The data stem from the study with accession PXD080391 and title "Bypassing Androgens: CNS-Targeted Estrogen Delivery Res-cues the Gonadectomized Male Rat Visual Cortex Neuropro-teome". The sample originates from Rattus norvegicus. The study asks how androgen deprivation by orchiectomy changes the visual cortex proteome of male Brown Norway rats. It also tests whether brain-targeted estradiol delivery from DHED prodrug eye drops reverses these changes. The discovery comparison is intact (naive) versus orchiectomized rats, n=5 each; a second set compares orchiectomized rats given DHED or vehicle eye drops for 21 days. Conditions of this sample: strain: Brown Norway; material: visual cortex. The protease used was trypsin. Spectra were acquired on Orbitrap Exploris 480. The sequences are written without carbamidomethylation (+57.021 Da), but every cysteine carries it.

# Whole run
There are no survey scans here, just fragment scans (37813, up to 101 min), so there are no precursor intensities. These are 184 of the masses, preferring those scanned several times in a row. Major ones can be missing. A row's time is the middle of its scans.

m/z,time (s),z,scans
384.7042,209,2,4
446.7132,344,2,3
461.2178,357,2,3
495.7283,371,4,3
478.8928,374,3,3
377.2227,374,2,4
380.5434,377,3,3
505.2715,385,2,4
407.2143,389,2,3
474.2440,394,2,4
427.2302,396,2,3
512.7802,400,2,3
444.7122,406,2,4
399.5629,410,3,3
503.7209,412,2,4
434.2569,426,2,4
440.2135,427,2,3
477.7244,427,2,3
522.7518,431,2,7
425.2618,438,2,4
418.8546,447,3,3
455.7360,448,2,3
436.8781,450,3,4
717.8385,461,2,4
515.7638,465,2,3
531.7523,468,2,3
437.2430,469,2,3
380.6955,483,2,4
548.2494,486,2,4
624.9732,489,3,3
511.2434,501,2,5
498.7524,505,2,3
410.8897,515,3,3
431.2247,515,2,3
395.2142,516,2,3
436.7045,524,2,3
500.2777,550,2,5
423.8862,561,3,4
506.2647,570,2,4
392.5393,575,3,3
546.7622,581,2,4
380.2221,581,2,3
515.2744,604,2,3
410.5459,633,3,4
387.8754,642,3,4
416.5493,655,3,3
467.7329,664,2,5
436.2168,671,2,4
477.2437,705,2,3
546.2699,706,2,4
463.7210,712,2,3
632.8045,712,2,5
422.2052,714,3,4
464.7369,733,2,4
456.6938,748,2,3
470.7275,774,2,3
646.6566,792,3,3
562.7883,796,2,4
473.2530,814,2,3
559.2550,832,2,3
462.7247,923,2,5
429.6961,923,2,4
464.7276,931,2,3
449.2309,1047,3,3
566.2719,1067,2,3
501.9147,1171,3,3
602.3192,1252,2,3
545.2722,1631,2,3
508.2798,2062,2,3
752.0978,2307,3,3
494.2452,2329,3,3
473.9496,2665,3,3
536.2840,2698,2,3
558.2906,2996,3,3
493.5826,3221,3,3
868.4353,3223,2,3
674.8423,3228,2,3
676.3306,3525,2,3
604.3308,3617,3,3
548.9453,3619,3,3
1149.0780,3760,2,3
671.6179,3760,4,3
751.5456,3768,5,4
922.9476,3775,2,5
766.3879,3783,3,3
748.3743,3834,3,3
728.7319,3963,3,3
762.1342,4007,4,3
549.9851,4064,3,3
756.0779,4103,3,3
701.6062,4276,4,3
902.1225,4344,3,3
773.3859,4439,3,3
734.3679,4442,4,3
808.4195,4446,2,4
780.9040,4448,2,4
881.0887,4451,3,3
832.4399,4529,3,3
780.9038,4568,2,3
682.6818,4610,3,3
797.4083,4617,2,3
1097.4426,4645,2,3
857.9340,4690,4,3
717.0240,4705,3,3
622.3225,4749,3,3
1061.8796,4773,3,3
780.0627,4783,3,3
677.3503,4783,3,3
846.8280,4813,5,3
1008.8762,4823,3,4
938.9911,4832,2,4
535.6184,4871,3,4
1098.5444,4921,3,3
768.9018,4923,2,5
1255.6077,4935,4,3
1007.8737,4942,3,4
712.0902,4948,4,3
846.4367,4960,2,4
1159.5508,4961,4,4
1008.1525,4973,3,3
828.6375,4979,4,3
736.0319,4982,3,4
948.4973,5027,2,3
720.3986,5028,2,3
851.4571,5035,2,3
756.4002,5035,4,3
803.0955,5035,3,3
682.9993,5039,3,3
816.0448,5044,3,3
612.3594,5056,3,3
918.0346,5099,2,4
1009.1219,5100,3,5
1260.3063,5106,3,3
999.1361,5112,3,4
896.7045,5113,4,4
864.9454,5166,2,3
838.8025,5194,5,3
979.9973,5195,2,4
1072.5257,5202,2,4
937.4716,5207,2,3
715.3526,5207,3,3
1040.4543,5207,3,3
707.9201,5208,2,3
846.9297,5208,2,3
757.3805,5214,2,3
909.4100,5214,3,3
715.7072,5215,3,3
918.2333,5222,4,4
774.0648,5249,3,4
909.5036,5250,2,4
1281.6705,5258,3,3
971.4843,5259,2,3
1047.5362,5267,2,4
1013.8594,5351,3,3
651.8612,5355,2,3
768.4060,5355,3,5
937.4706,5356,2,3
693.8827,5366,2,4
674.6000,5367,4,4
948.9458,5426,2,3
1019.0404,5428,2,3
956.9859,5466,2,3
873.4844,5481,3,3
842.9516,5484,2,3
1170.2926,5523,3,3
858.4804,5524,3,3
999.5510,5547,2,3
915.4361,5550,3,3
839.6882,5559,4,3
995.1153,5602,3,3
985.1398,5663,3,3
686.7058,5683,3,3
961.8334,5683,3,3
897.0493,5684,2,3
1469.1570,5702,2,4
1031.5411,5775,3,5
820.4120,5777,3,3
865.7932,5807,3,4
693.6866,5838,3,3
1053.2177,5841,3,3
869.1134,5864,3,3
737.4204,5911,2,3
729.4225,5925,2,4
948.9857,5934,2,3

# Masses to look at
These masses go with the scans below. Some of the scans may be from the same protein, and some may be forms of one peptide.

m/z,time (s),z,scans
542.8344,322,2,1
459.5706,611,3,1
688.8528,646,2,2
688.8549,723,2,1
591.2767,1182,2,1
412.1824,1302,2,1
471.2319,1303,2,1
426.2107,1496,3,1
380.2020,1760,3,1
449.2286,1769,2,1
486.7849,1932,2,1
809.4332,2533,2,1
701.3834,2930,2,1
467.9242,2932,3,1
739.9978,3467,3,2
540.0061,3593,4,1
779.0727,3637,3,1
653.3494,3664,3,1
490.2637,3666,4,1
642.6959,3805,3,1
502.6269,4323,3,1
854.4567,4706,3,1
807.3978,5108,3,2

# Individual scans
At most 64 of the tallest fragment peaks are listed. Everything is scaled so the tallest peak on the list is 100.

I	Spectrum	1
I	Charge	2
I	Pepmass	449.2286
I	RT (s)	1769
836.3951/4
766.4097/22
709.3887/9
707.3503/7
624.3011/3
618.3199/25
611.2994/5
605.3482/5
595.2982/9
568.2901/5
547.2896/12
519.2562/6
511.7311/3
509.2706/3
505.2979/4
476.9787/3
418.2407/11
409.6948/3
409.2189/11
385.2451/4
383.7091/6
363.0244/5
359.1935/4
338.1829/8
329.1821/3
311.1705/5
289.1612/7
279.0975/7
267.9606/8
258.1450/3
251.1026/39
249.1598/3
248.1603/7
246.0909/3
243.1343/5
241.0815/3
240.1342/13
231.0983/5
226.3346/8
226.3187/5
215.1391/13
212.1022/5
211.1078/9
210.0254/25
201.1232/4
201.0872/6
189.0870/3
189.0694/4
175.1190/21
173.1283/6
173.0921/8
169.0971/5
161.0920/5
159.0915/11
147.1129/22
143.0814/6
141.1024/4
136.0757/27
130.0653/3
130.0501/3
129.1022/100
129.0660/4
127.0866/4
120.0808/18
Assignments: imm(F) 120.0808, y1-18 129.1022, y1 147.1129, b2 189.0694, b3 246.0909, y2 248.1603, y3-18 359.1935, y7^2 383.7091, y4 505.2979, y6 709.3887, y7 766.4097
Peptide candidates:
- MGGFKETK: high, 99%
Protein: Protein kinase C and casein kinase substrate in neurons protein 1 (Pacsin1, Q9Z0W5) (or a close relative)

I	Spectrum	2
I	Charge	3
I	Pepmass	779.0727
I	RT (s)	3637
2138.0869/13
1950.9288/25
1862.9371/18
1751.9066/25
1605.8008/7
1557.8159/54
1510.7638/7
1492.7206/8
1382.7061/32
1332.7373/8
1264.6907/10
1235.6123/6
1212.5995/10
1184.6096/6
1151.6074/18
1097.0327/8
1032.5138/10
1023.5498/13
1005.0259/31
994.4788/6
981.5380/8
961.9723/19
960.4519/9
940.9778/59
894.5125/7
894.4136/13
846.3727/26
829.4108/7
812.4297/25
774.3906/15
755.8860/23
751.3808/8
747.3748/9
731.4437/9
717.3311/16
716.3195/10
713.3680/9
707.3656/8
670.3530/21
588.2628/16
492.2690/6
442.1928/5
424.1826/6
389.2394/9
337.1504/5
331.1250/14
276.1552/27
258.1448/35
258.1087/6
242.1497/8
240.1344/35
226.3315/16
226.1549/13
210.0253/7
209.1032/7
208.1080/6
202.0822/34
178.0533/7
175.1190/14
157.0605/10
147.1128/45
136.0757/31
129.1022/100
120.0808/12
Assignments: imm(Y) 136.0757, y1 175.1190, b6 717.3311, y6 731.4437, b7 846.3727, y7 894.5125, y8 1023.5498, y9 1151.6074, b10 1184.6096, y10 1264.6907
Peptide candidates:
- ANRPYDEPKLQEYTQTILR: fairly high, 90%
Protein: Calretinin (Calb2, P47728)

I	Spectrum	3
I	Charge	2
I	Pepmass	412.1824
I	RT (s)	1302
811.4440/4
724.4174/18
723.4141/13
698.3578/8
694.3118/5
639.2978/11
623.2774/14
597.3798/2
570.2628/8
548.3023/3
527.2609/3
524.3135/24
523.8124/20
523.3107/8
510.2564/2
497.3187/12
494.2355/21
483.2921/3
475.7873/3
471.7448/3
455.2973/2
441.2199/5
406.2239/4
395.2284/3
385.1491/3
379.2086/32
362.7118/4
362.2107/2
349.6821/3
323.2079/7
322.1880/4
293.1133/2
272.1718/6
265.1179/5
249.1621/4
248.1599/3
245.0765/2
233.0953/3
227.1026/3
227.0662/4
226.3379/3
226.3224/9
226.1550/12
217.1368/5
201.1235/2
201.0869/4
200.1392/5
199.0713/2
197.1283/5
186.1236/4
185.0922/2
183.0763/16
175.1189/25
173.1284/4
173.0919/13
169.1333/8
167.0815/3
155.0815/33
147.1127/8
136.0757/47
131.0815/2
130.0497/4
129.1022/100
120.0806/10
Assignments: imm(F) 120.0806, a2 173.0919, y1 175.1189, b2-18 183.0763, b2 201.0869, y2 322.1880, y3 379.2086, y4 494.2355, y5 623.2774, y6 694.3118
Peptide candidates:
- EAEDGFR: high, 99%
Protein: Protein kinase C and casein kinase substrate in neurons protein 1 (Pacsin1, Q9Z0W5) (or a close relative)

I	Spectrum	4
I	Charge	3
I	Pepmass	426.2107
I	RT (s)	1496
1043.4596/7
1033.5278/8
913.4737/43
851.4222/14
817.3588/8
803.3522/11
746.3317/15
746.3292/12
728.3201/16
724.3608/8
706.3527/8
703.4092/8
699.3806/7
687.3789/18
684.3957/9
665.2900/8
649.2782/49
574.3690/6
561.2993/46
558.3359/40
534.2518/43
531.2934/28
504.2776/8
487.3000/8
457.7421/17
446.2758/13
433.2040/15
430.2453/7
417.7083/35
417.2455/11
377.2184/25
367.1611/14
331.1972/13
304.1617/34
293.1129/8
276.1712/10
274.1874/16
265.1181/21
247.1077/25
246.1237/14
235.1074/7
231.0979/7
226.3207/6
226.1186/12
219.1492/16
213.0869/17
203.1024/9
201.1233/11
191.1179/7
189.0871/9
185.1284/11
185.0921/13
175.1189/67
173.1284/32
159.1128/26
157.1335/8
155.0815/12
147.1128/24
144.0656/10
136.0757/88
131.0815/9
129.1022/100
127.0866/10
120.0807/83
Assignments: imm(F) 120.0807, y1 175.1189, b2 276.1712, y2 304.1617, int(PGPD) 367.1611, b3 377.2184, y3 433.2040, b5 531.2934, y4 534.2518, y5 649.2782, y6-18 728.3201, y6 746.3317, y7 803.3522
Peptide candidates:
- KFTPGPDTEER: high, 99%
Protein: Thiamine-triphosphatase (Thtpa, Q8CGV7)

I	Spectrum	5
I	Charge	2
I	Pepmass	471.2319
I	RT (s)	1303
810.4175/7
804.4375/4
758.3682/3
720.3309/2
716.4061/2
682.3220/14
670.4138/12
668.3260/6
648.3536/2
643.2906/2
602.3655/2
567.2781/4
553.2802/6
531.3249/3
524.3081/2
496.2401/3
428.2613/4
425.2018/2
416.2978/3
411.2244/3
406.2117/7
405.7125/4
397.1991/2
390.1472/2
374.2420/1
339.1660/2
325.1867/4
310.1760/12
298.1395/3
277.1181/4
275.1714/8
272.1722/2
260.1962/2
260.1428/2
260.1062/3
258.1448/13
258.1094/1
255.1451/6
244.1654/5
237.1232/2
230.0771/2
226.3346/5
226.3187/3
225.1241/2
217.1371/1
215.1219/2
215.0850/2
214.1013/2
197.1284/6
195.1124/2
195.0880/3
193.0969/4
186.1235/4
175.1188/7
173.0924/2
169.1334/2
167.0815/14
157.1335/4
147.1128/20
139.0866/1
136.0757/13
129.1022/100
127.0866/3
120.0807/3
Assignments: imm(F) 120.0807, y1-18 129.1022, y1 147.1128, y2-17 258.1448, b2 260.1428, y2 275.1714, y6-17^2 397.1991, y6^2 405.7125, y3 406.2117, y4 553.2802, y5 682.3220, y6 810.4175
Peptide candidates:
- MKEFMQK: high, 99%
Protein: Calretinin (Calb2, P47728)

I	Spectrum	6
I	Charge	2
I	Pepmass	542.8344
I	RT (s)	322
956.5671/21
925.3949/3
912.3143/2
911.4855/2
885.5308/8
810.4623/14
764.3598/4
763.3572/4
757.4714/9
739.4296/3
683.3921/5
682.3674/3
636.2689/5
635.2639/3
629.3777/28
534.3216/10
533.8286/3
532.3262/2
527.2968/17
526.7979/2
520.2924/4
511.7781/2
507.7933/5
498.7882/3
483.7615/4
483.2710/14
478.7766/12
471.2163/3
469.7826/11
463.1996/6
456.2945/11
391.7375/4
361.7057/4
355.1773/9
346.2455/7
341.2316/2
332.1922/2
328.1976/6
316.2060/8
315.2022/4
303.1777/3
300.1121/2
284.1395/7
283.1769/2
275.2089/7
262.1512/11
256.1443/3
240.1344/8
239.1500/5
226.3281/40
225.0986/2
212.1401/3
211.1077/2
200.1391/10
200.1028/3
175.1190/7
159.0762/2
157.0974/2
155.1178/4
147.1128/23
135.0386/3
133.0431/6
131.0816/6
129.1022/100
Assignments: y1-18 129.1022, y1 147.1128, b2 200.1391, y2 275.2089, b3 328.1976, y3 346.2455, int(PWA) 355.1773, b6-17^2 361.7057, b4 456.2945, b8^2 469.7826, int(KPWA) 483.2710, y4 532.3262, parent-18^2 533.8286, parent-17^2 534.3216, y5 629.3777, b6 739.4296, y6 757.4714, b7 810.4623, y7 885.5308, y8 956.5671
Peptide candidates:
- KAQKPWAKK: high, 99%
Protein: Protein kinase C and casein kinase substrate in neurons protein 1 (Pacsin1, Q9Z0W5) (or a close relative)

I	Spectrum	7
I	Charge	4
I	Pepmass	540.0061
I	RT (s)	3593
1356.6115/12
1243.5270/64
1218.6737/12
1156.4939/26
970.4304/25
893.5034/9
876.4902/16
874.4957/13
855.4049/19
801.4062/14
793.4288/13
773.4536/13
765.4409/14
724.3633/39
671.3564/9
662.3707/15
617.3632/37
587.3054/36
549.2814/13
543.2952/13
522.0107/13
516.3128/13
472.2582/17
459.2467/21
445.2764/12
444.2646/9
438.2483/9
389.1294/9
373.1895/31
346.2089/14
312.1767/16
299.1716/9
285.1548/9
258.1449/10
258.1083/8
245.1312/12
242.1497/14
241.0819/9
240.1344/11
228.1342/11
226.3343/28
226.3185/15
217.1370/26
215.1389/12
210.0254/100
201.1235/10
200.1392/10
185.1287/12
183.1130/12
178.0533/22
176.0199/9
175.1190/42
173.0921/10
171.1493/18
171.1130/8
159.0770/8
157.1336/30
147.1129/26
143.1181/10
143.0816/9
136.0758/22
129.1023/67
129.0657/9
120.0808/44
Assignments: imm(F) 120.0808, y1 175.1190, a2 217.1370, int(LSG-18) 240.1344, b2 245.1312, int(LSG) 258.1449, int(QVA) 299.1716, y2 312.1767, b3 373.1895, int(SGED) 389.1294, a4 444.2646, y3 459.2467, b4 472.2582, b5 543.2952, y4 587.3054, b6 671.3564, y5 724.3633, y6 855.4049, y7 970.4304, y9 1156.4939, y10 1243.5270, y11 1356.6115
Peptide candidates:
- MLQVAQELSGEDMHQFHR via the M+1 peak: high, 99%
Protein: Translin-associated protein X (Tsnax, Q9JHB5)

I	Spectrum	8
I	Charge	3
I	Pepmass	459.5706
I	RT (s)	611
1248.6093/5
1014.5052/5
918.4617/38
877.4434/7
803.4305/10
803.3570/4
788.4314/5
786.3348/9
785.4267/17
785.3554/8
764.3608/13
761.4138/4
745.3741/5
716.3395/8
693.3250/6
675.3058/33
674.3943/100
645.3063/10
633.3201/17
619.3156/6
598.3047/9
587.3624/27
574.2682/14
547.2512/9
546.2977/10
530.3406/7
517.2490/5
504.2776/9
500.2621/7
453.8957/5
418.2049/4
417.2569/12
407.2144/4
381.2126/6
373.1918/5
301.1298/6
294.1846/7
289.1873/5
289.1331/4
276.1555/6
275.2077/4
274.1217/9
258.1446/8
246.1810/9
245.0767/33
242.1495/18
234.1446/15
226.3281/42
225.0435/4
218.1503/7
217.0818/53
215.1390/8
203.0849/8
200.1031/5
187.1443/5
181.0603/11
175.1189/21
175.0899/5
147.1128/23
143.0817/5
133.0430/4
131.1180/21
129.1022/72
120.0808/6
Assignments: y1-18 129.1022, imm(C(cam)) 133.0430, y1 147.1128, y2-18 258.1446, y2 276.1555, parent-17^3 453.8957, b4 500.2621, y5 693.3250, y6 764.3608, y7 877.4434, y8 1014.5052, y10 1248.6093
Peptide candidates:
- KAYHLACKEEK: fairly high, 90%
Protein: Protein kinase C and casein kinase substrate in neurons protein 1 (Pacsin1, Q9Z0W5)
Likely interfering peptide: DESGLNRK (2+, m/z 459.74): b2 245.0767, y3 417.2569, y4 530.3406, y5 587.3624, y6 674.3943

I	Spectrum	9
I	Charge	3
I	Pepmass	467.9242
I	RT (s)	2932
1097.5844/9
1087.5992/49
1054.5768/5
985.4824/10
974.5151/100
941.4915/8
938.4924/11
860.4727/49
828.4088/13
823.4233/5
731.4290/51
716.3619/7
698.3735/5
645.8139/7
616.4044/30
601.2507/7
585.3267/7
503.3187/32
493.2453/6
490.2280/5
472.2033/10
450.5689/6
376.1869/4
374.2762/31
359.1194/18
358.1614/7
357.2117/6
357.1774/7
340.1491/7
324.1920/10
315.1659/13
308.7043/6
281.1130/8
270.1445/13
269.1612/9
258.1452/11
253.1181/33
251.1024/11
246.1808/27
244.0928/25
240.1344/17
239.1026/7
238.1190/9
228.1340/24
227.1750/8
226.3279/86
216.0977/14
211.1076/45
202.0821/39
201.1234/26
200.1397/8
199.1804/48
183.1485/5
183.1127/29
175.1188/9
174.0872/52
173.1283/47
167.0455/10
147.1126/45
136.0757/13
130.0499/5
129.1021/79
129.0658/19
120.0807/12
Assignments: y1-18 129.1021, y1 147.1126, a2 174.0872, b2 202.0821, y2 246.1808, y5^2 308.7043, b3 315.1659, int(EDL-18) 340.1491, int(LNE) 357.1774, y6-18^2 357.2117, int(EDL) 358.1614, int(NED) 359.1194, y3 374.2762, int(LNED) 472.2033, y4 503.3187, y5 616.4044, y6 731.4290, y7 860.4727, y8 974.5151, y9 1087.5992
Peptide candidates:
- NSLLNEDLEKVK: high, 99%
Protein: Protein kinase C and casein kinase substrate in neurons protein 1 (Pacsin1, Q9Z0W5)

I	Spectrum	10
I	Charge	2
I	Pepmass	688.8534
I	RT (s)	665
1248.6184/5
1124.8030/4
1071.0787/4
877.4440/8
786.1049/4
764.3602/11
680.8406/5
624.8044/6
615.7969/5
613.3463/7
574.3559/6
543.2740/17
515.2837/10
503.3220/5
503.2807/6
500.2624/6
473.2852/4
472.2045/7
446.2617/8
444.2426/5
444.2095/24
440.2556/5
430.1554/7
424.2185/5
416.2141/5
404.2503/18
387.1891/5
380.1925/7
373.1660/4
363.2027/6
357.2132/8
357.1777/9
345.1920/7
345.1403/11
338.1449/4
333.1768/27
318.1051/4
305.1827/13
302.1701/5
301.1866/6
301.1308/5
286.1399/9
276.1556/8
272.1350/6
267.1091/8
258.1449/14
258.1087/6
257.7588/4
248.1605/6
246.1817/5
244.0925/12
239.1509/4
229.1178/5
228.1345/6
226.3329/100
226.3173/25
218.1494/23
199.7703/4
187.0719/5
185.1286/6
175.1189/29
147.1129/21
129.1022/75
Same neutral mass as scan 8, at another charge. The peaks in common include scan 8's b4, y1, y2, y6 and y7.
Assignments: y1-18 129.1022, y1 147.1129, y2-18 258.1449, y2 276.1556, b3-18 345.1920, b3 363.2027, y3-18 387.1891, b4 500.2624, y4-18 515.2837, b5 613.3463, b10^2 615.7969, y10^2 624.8044, y6 764.3602, y7 877.4440
Peptide candidates:
- KAYHLACKEEK: high, 98%
Protein: Protein kinase C and casein kinase substrate in neurons protein 1 (Pacsin1, Q9Z0W5)

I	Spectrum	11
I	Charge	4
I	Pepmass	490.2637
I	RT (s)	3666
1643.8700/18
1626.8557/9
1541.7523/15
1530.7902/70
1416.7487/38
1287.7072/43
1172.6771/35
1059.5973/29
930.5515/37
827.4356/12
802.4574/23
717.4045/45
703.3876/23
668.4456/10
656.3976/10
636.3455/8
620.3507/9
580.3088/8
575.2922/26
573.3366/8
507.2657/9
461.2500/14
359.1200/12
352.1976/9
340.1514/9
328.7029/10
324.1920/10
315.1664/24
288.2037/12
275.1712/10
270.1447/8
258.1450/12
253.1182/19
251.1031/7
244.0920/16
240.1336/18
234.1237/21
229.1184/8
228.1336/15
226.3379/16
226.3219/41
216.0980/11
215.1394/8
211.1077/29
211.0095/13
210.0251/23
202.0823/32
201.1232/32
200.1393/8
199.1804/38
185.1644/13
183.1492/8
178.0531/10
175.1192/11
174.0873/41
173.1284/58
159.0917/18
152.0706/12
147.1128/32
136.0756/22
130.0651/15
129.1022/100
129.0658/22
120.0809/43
Against scan 9, the neutral mass is about 556.27 Da heavier. Recurring here: scan 9's b2, b3 and y1. Shifted by that mass: that scan's y2 to 802.4574 (y6 here), y3 to 930.5515 (y7 here), y4 to 1059.5973 (y8 here), y5 to 1172.6771 (y9 here), y6 to 1287.7072 (y10 here).
Assignments: y1-18 129.1022, y1 147.1128, imm(W) 159.0917, a2 174.0873, b2 202.0823, y2-17 258.1450, y2 275.1712, b3 315.1664, y5^2 352.1976, int(NED) 359.1200, y3 461.2500, y4 575.2922, y5 703.3876, y6 802.4574, y7 930.5515, y8 1059.5973, y9 1172.6771, y10 1287.7072, y11 1416.7487, y12 1530.7902, y13-17 1626.8557, y13 1643.8700
Peptide candidates:
- NSLLNEDLEKVKNWQK: high, 99%
Protein: Protein kinase C and casein kinase substrate in neurons protein 1 (Pacsin1, Q9Z0W5)

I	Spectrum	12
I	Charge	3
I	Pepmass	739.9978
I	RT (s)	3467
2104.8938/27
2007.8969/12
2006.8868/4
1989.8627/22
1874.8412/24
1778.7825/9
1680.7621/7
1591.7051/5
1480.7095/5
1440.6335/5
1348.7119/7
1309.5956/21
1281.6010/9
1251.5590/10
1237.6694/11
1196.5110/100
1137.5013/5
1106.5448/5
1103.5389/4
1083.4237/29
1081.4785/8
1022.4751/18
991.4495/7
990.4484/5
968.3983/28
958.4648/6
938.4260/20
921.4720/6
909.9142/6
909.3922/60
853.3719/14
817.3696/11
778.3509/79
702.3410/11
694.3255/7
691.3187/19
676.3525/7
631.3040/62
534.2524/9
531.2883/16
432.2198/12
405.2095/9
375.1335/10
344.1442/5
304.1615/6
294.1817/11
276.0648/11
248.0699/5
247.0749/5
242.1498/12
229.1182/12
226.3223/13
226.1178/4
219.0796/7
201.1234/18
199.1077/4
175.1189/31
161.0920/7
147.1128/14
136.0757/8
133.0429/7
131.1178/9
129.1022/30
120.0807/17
Assignments: imm(C(cam)) 133.0429, y1 175.1189, a2 201.1234, int(MS) 219.0796, b2 229.1182, int(SC) 248.0699, y2 304.1615, b3 344.1442, y3 432.2198, y4 531.2883, y5 691.3187, b6 694.3255, y6 778.3509, y7 909.3922, y8 1022.4751, b9 1081.4785, y9 1137.5013, b10 1196.5110, a11 1281.6010, b11 1309.5956, b12 1440.6335, y13 1680.7621, y15 1874.8412, y16 1989.8627, y17 2104.8938
Peptide candidates:
- IDDGHRLCNDLMSCVQER: high, 99%
Protein: Protein kinase C and casein kinase substrate in neurons protein 1 (Pacsin1, Q9Z0W5)
Likely interfering peptide: TSGDNDGQKKVQEEFDIDMDAPETER (4+, m/z 739.33): y3 405.2095, y4 534.2524, y5 631.3040, y6 702.3410, y7 817.3696, b16 1778.7825, b18 2006.8868

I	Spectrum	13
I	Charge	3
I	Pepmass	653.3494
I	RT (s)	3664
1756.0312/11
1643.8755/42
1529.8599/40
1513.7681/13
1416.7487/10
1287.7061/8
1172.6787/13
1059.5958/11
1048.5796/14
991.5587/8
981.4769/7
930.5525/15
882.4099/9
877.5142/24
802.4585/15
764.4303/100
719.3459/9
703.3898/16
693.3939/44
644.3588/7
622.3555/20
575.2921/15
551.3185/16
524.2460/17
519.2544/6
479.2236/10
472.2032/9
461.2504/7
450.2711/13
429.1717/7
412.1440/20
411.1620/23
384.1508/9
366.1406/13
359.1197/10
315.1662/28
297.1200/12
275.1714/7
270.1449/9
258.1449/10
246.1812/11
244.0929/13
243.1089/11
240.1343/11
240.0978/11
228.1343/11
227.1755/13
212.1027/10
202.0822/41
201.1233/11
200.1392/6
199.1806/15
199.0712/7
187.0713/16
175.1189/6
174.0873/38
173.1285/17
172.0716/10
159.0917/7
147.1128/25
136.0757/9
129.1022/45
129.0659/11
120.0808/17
The same neutral mass as scan 11, in a different charge state and at about the same time. The peaks in common include scan 11's y5, y6, y7, y8, y9, y10, y11 and y13.
Assignments: y1-18 129.1022, y1 147.1128, imm(W) 159.0917, a2 174.0873, b2 202.0822, y2-17 258.1449, y2 275.1714, b3 315.1662, int(NED) 359.1197, y3 461.2504, int(LNED) 472.2032, y4 575.2921, y10^2 644.3588, y5 703.3898, y6 802.4585, y7 930.5525, y8 1059.5958, y9 1172.6787, y10 1287.7061, y11 1416.7487, y12-17 1513.7681, y13 1643.8755
Peptide candidates:
- NSLLNEDLEKVKNWQK: high, 99%
Protein: Protein kinase C and casein kinase substrate in neurons protein 1 (Pacsin1, Q9Z0W5)

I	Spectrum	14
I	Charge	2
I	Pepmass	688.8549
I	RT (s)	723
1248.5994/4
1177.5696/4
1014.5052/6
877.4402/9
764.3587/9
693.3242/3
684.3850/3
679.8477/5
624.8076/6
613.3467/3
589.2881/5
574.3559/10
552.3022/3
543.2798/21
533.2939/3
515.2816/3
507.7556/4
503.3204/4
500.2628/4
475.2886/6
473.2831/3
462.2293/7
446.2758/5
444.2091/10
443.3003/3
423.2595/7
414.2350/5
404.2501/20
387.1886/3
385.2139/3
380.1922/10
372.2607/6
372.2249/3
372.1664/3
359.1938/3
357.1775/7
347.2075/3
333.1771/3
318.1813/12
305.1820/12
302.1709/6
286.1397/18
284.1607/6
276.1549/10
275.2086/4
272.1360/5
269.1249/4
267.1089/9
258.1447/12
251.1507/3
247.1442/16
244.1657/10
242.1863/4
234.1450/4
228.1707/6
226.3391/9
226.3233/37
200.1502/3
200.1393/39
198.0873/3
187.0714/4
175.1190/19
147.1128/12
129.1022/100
Same precursor as scan 10. The peaks in common include that scan's b4, b5, y1, y2, y6, y7 and y10^2.
Assignments: y1-18 129.1022, y1 147.1128, b2 200.1393, y2-18 258.1447, y2 276.1549, int(AYH) 372.1664, y3-18 387.1886, b4 500.2628, y8^2 507.7556, y4-18 515.2816, y4 533.2939, y9^2 589.2881, b5 613.3467, y10^2 624.8076, parent-18^2 679.8477, b6 684.3850, y5 693.3242, y6 764.3587, y7 877.4402, y8 1014.5052, y9 1177.5696, y10 1248.5994
Peptide candidates:
- KAYHLACKEEK: high, 99%
Protein: Protein kinase C and casein kinase substrate in neurons protein 1 (Pacsin1, Q9Z0W5)

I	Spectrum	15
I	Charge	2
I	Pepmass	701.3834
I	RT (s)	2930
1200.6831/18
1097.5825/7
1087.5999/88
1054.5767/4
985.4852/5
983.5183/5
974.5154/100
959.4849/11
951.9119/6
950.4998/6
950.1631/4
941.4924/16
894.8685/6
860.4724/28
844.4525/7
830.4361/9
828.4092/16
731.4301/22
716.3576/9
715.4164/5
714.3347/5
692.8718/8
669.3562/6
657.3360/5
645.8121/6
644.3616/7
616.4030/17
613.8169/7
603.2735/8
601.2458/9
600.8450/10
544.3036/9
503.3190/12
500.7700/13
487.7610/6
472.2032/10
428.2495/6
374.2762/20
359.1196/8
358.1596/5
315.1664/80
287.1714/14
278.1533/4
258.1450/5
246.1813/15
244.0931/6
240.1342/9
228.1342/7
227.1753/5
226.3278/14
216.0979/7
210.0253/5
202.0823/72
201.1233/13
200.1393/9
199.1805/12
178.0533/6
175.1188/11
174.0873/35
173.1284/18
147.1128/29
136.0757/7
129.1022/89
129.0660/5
Same neutral mass as scan 9, at another charge and at about the same time. Recurring here: scan 9's y2, y3, y4, y5, y6, y7, y8 and y9.
Assignments: y1-18 129.1022, y1 147.1128, int(SL-28) 173.1284, a2 174.0873, int(LL-28) 199.1805, int(LN-28) 200.1393, int(SL) 201.1233, b2 202.0823, int(NE-28) 216.0979, int(LL) 227.1753, int(LN) 228.1342, int(EK-18) 240.1342, int(NE) 244.0931, y2 246.1813, int(EK) 258.1450, a3 287.1714, b3 315.1664, int(EDL) 358.1596, int(NED) 359.1196, y3 374.2762, b4 428.2495, int(LNED) 472.2032, y8^2 487.7610, y4 503.3190, y9^2 544.3036, y10^2 600.8450, y5 616.4030, y11^2 644.3616, parent-17^2 692.8718, y6 731.4301, y7 860.4724, y8 974.5154, y9 1087.5999, y10 1200.6831
Peptide candidates:
- NSLLNEDLEKVK: high, 99%
Protein: Protein kinase C and casein kinase substrate in neurons protein 1 (Pacsin1, Q9Z0W5)

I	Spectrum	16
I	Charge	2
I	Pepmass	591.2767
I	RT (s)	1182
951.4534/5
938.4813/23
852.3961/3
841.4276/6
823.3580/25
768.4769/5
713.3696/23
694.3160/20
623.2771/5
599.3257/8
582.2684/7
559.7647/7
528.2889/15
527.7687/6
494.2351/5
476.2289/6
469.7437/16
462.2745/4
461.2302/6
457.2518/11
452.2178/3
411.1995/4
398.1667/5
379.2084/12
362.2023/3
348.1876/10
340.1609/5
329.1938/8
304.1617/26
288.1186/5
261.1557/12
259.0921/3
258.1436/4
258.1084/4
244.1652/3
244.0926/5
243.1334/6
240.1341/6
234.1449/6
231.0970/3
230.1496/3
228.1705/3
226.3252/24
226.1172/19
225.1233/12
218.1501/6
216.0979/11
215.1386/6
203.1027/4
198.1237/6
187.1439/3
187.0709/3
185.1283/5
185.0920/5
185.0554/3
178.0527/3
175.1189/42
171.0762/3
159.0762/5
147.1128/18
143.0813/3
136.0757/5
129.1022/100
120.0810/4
Against scan 3, this peptide measures about 358.19 Da heavier. The peaks in common include scan 3's y1, y3, y4, y5 and y6.
Assignments: imm(F) 120.0810, y1 175.1189, a2 203.1027, b2 231.0970, y3 379.2084, y8^2 476.2289, y4 494.2351, parent-18^2 582.2684, y5 623.2771, y6 694.3160, y7 823.3580, y8 951.4534
Peptide candidates:
- ETKEAEDGFR: high, 99%
Protein: Protein kinase C and casein kinase substrate in neurons protein 1 (Pacsin1, Q9Z0W5) (or a close relative)

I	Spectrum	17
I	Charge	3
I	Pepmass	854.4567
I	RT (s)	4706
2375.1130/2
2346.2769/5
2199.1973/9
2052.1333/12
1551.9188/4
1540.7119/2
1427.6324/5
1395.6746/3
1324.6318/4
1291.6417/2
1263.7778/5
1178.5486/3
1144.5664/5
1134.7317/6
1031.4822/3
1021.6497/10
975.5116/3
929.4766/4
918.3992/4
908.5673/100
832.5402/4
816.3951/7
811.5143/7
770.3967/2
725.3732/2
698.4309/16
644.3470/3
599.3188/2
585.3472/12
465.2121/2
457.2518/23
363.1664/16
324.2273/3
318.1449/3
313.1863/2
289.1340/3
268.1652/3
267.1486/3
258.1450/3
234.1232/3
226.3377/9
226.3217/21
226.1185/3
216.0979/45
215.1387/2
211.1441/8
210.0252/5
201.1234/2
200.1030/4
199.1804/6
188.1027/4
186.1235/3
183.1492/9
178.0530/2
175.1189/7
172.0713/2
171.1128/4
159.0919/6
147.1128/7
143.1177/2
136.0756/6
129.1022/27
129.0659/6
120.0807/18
Assignments: imm(F) 120.0807, y1 175.1189, int(LP-28) 183.1492, a2 188.1027, int(LP) 211.1441, b2 216.0979, int(PQ) 226.1185, int(KE) 258.1450, int(CK) 289.1340, int(LLP) 324.2273, b3 363.1664, y4 457.2518, y5 585.3472, y6 698.4309, y7 811.5143, y8 908.5673, y9 1021.6497, y10 1134.7317, y11 1263.7778, b12 1427.6324, b13 1540.7119, y18 2052.1333, y19 2199.1973, y20 2346.2769
Peptide candidates:
- TNFFGTQDVCKELLPIIKPQGR: high, 99%
Protein: Carbonyl reductase [NADPH] 1 (Cbr1, P47727)

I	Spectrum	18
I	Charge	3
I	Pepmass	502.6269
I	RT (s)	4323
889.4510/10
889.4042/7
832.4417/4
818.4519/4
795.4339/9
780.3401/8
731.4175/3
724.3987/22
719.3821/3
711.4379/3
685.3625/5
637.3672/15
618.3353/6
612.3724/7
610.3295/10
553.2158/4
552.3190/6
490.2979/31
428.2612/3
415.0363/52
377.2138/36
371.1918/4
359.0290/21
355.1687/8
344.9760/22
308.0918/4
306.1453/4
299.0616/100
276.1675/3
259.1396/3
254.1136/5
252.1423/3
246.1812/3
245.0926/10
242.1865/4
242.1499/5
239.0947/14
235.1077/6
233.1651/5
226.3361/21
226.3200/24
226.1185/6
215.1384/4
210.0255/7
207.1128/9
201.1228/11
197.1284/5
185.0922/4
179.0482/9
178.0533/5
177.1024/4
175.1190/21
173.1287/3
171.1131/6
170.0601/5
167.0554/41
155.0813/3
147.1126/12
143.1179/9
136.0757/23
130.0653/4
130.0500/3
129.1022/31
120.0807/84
Assignments: imm(F) 120.0807, y1 175.1190, b4-18^2 233.1651, b2 242.1865, y2-17 259.1396, y2 276.1675, int(ASF) 306.1453, int(LQE) 371.1918, y3 377.2138, y4 490.2979, b5 612.3724, y5 637.3672, b6 711.4379, y6 724.3987, y7 795.4339
Peptide candidates:
- LKLQEVASFITTR: high, 99%
Protein: Thiamine-triphosphatase (Thtpa, Q8CGV7)

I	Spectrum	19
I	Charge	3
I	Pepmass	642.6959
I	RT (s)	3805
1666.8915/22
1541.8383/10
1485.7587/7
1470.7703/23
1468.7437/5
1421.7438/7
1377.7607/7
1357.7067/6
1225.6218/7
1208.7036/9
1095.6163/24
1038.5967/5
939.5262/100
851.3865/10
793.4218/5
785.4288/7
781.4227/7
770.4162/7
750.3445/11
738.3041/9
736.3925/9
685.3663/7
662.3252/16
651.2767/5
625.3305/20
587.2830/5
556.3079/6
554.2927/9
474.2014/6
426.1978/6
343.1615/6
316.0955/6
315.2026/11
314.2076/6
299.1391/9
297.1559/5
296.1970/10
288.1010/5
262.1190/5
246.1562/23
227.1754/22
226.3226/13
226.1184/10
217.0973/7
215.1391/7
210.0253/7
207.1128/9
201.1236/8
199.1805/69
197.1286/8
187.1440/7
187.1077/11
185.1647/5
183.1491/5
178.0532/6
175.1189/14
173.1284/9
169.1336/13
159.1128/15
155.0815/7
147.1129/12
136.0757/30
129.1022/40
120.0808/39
Assignments: y1-18 129.1022, y1 147.1129, a2 199.1805, y2-17 201.1236, b2 227.1754, b3-18 296.1970, int(PAQ) 297.1559, b3 314.2076, y3 315.2026, int(PAQE) 426.1978, int(PAQEK) 554.2927, int(PAQEKA) 625.3305, y9 939.5262, y10 1038.5967, y11 1095.6163, y12 1208.7036
Peptide candidates:
- IISVSSMLGVPAQEKAPAK: fairly high, 90%
Protein: Thiamine-triphosphatase (Thtpa, Q8CGV7)

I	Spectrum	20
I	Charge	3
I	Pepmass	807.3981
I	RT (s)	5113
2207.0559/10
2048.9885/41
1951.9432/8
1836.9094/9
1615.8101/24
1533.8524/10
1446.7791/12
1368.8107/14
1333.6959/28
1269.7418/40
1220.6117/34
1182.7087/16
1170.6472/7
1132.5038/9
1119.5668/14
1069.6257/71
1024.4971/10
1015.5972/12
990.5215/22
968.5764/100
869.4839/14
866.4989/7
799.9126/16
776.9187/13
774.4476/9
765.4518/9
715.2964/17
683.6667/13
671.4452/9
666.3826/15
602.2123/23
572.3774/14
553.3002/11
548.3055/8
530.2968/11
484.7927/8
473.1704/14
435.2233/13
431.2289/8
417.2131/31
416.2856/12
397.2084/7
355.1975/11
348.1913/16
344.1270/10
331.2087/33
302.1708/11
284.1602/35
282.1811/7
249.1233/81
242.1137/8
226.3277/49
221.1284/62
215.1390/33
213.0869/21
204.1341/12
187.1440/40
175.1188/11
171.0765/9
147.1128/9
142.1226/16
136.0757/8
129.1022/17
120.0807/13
Assignments: y1 175.1188, a2 187.1440, b2 215.1390, b3-18 284.1602, b3 302.1708, y3 331.2087, int(PDM) 344.1270, b4-18 355.1975, int(PDME) 473.1704, int(PDMEE) 602.2123, int(PDMEEI) 715.2964, y7 774.4476, y9 990.5215, y18^2 1024.4971, y10 1119.5668, y11 1220.6117, y12 1333.6959, y13 1446.7791
Peptide candidates:
- ITSAPDMEEILTESESKLDGVR: high, 99%
Protein: Translin-associated protein X (Tsnax, Q9JHB5)

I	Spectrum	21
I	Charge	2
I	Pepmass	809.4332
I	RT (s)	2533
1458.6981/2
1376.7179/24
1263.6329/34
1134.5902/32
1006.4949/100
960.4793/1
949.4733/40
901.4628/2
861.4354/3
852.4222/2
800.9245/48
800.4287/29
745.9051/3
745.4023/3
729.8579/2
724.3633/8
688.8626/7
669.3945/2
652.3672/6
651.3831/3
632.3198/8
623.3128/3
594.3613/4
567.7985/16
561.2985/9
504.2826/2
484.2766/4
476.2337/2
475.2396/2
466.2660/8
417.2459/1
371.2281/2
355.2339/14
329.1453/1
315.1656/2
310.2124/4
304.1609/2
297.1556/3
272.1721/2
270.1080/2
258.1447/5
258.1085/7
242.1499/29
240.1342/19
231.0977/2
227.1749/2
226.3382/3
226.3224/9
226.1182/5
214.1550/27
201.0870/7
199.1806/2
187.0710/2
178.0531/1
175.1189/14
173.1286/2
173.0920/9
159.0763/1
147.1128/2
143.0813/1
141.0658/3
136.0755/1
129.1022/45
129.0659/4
Assignments: imm(Y) 136.0755, y1 175.1189, int(LI-28) 199.1806, a2 214.1550, int(PQ) 226.1182, int(LI) 227.1749, int(EK-18) 240.1342, b2 242.1499, int(EK) 258.1447, int(EKG-18) 297.1556, y2 304.1609, int(EKG) 315.1656, b3 355.2339, int(IEK) 371.2281, y3 417.2459, b4-18 466.2660, y8^2 475.2396, b4 484.2766, y4 504.2826, y5 561.2985, y10^2 567.7985, b5-18 594.3613, y11-18^2 623.3128, y11^2 632.3198, b6-18 651.3831, b6-17 652.3672, b6 669.3945, y12^2 688.8626, y6 724.3633, y13^2 745.4023, y13^2 iso1 745.9051, parent-18^2 800.4287, parent-17^2 800.9245, y7 852.4222, y8 949.4733, y9 1006.4949, y10 1134.5902, y11 1263.6329, y12 1376.7179
Peptide candidates:
- QLIEKGPQYGSLER: high, 99%
Protein: Protein kinase C and casein kinase substrate in neurons protein 1 (Pacsin1, Q9Z0W5)

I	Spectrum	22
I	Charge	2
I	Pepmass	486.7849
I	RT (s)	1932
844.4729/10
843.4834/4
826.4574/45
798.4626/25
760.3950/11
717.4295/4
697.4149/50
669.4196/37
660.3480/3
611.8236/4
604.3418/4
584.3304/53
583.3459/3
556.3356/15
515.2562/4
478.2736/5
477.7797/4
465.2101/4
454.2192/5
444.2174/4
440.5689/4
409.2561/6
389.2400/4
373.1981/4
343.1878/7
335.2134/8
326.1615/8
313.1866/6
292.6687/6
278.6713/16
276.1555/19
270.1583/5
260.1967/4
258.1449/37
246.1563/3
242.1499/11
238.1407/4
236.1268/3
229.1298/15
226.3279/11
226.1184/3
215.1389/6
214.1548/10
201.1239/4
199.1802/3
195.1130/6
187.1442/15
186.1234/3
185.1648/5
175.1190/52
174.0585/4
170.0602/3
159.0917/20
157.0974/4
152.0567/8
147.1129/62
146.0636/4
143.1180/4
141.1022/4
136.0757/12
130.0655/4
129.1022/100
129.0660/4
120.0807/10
Assignments: y1-18 129.1022, y1 147.1129, imm(W) 159.0917, y2-18 258.1449, y2 276.1555, b4^2 292.6687, b2-17 326.1615, b2 343.1878, y3 389.2400, b3-17 454.2192, parent-18^2 477.7797, parent-17^2 478.2736, a4 556.3356, b4 584.3304, a5 669.4196, b5 697.4149, a6 798.4626, b6 826.4574
Peptide candidates:
- WRQLIEK: fairly high, 90%
Protein: Protein kinase C and casein kinase substrate in neurons protein 1 (Pacsin1, Q9Z0W5)

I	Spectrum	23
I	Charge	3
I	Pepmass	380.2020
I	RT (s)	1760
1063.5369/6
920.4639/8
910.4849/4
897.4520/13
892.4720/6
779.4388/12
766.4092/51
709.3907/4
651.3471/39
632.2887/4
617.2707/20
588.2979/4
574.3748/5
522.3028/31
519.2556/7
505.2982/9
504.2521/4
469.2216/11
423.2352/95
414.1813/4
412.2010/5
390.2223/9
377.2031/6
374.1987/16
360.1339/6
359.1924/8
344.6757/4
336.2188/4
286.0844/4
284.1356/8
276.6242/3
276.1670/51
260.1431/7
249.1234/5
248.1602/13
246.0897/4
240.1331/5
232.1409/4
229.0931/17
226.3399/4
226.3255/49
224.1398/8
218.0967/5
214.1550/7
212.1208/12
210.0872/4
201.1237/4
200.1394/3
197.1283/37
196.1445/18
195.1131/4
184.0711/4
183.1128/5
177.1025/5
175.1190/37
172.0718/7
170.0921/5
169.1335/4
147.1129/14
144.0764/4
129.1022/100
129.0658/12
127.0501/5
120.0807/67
Against scan 1, the neutral mass is about 241.14 Da heavier. The peaks in common include that scan's y1, y2, y4, y6 and y7.
Assignments: imm(F) 120.0807, y1-18 129.1022, y1 147.1129, a2 214.1550, b2-18 224.1398, int(MGG) 246.0897, y2 248.1602, y3-18 359.1924, parent-18^3 374.1987, y3 377.2031, b4-18 412.2010, b5-18 469.2216, y4 505.2982, b6-17 617.2707, y6 709.3907, y7 766.4092, y8 897.4520
Peptide candidates:
- QIMGGFKETK: high, 99%
Protein: Protein kinase C and casein kinase substrate in neurons protein 1 (Pacsin1, Q9Z0W5)
Likely interfering peptide: GGNMKEVFTR (3+, m/z 380.19): y1 175.1190, b3 229.0931, y2 276.1670, b4 360.1339, y3 423.2352, y4 522.3028, y5 651.3471, y6 779.4388, y7 910.4849

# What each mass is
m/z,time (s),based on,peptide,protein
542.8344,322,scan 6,KAQKPWAKK,Pacsin1 (or a close relative)
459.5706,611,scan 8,KAYHLACKEEK,Pacsin1
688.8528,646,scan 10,KAYHLACKEEK,Pacsin1
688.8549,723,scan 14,KAYHLACKEEK,Pacsin1
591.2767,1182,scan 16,ETKEAEDGFR,Pacsin1 (or a close relative)
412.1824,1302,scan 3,EAEDGFR,Pacsin1 (or a close relative)
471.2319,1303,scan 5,MKEFMQK,Calb2
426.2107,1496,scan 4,KFTPGPDTEER,Thtpa
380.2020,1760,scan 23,QIMGGFKETK,Pacsin1
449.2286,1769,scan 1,MGGFKETK,Pacsin1 (or a close relative)
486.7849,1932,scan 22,WRQLIEK,Pacsin1
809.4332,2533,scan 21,QLIEKGPQYGSLER,Pacsin1
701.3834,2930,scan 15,NSLLNEDLEKVK,Pacsin1
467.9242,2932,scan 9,NSLLNEDLEKVK,Pacsin1
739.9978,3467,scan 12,IDDGHRLCNDLMSCVQER,Pacsin1
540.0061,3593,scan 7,MLQVAQELSGEDMHQFHR via the M+1 peak,Tsnax
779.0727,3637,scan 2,ANRPYDEPKLQEYTQTILR,Calb2
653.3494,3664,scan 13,NSLLNEDLEKVKNWQK,Pacsin1
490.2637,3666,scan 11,NSLLNEDLEKVKNWQK,Pacsin1
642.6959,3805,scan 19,IISVSSMLGVPAQEKAPAK,Thtpa
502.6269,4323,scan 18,LKLQEVASFITTR,Thtpa
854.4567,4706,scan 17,TNFFGTQDVCKELLPIIKPQGR,Cbr1
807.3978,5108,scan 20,ITSAPDMEEILTESESKLDGVR,Tsnax

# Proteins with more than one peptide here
- Scans 1, 3, 6, 8, 9, 10, 11, 12, 13, 14, 15, 16, 21, 22 and 23: 11 peptides of Protein kinase C and casein kinase substrate in neurons protein 1 (Pacsin1, Q9Z0W5). These scans cover residues 29-46, 64-79, 100-115, 121-146 and 155-165 of its 441 residues. 4 of the peptides could also come from a close relative.
- Scans 2 and 5: 2 peptides of Calretinin (Calb2, P47728). These scans cover residues 68-74 and 143-161 of its 271 residues.
- Scans 4, 18 and 19: 3 peptides of Thiamine-triphosphatase (Thtpa, Q8CGV7). These scans cover residues 11-21, 113-125 and 175-193 of its 224 residues.
- Scans 7 and 20: 2 peptides of Translin-associated protein X (Tsnax, Q9JHB5). These scans cover residues 77-98 and 101-118 of its 290 residues.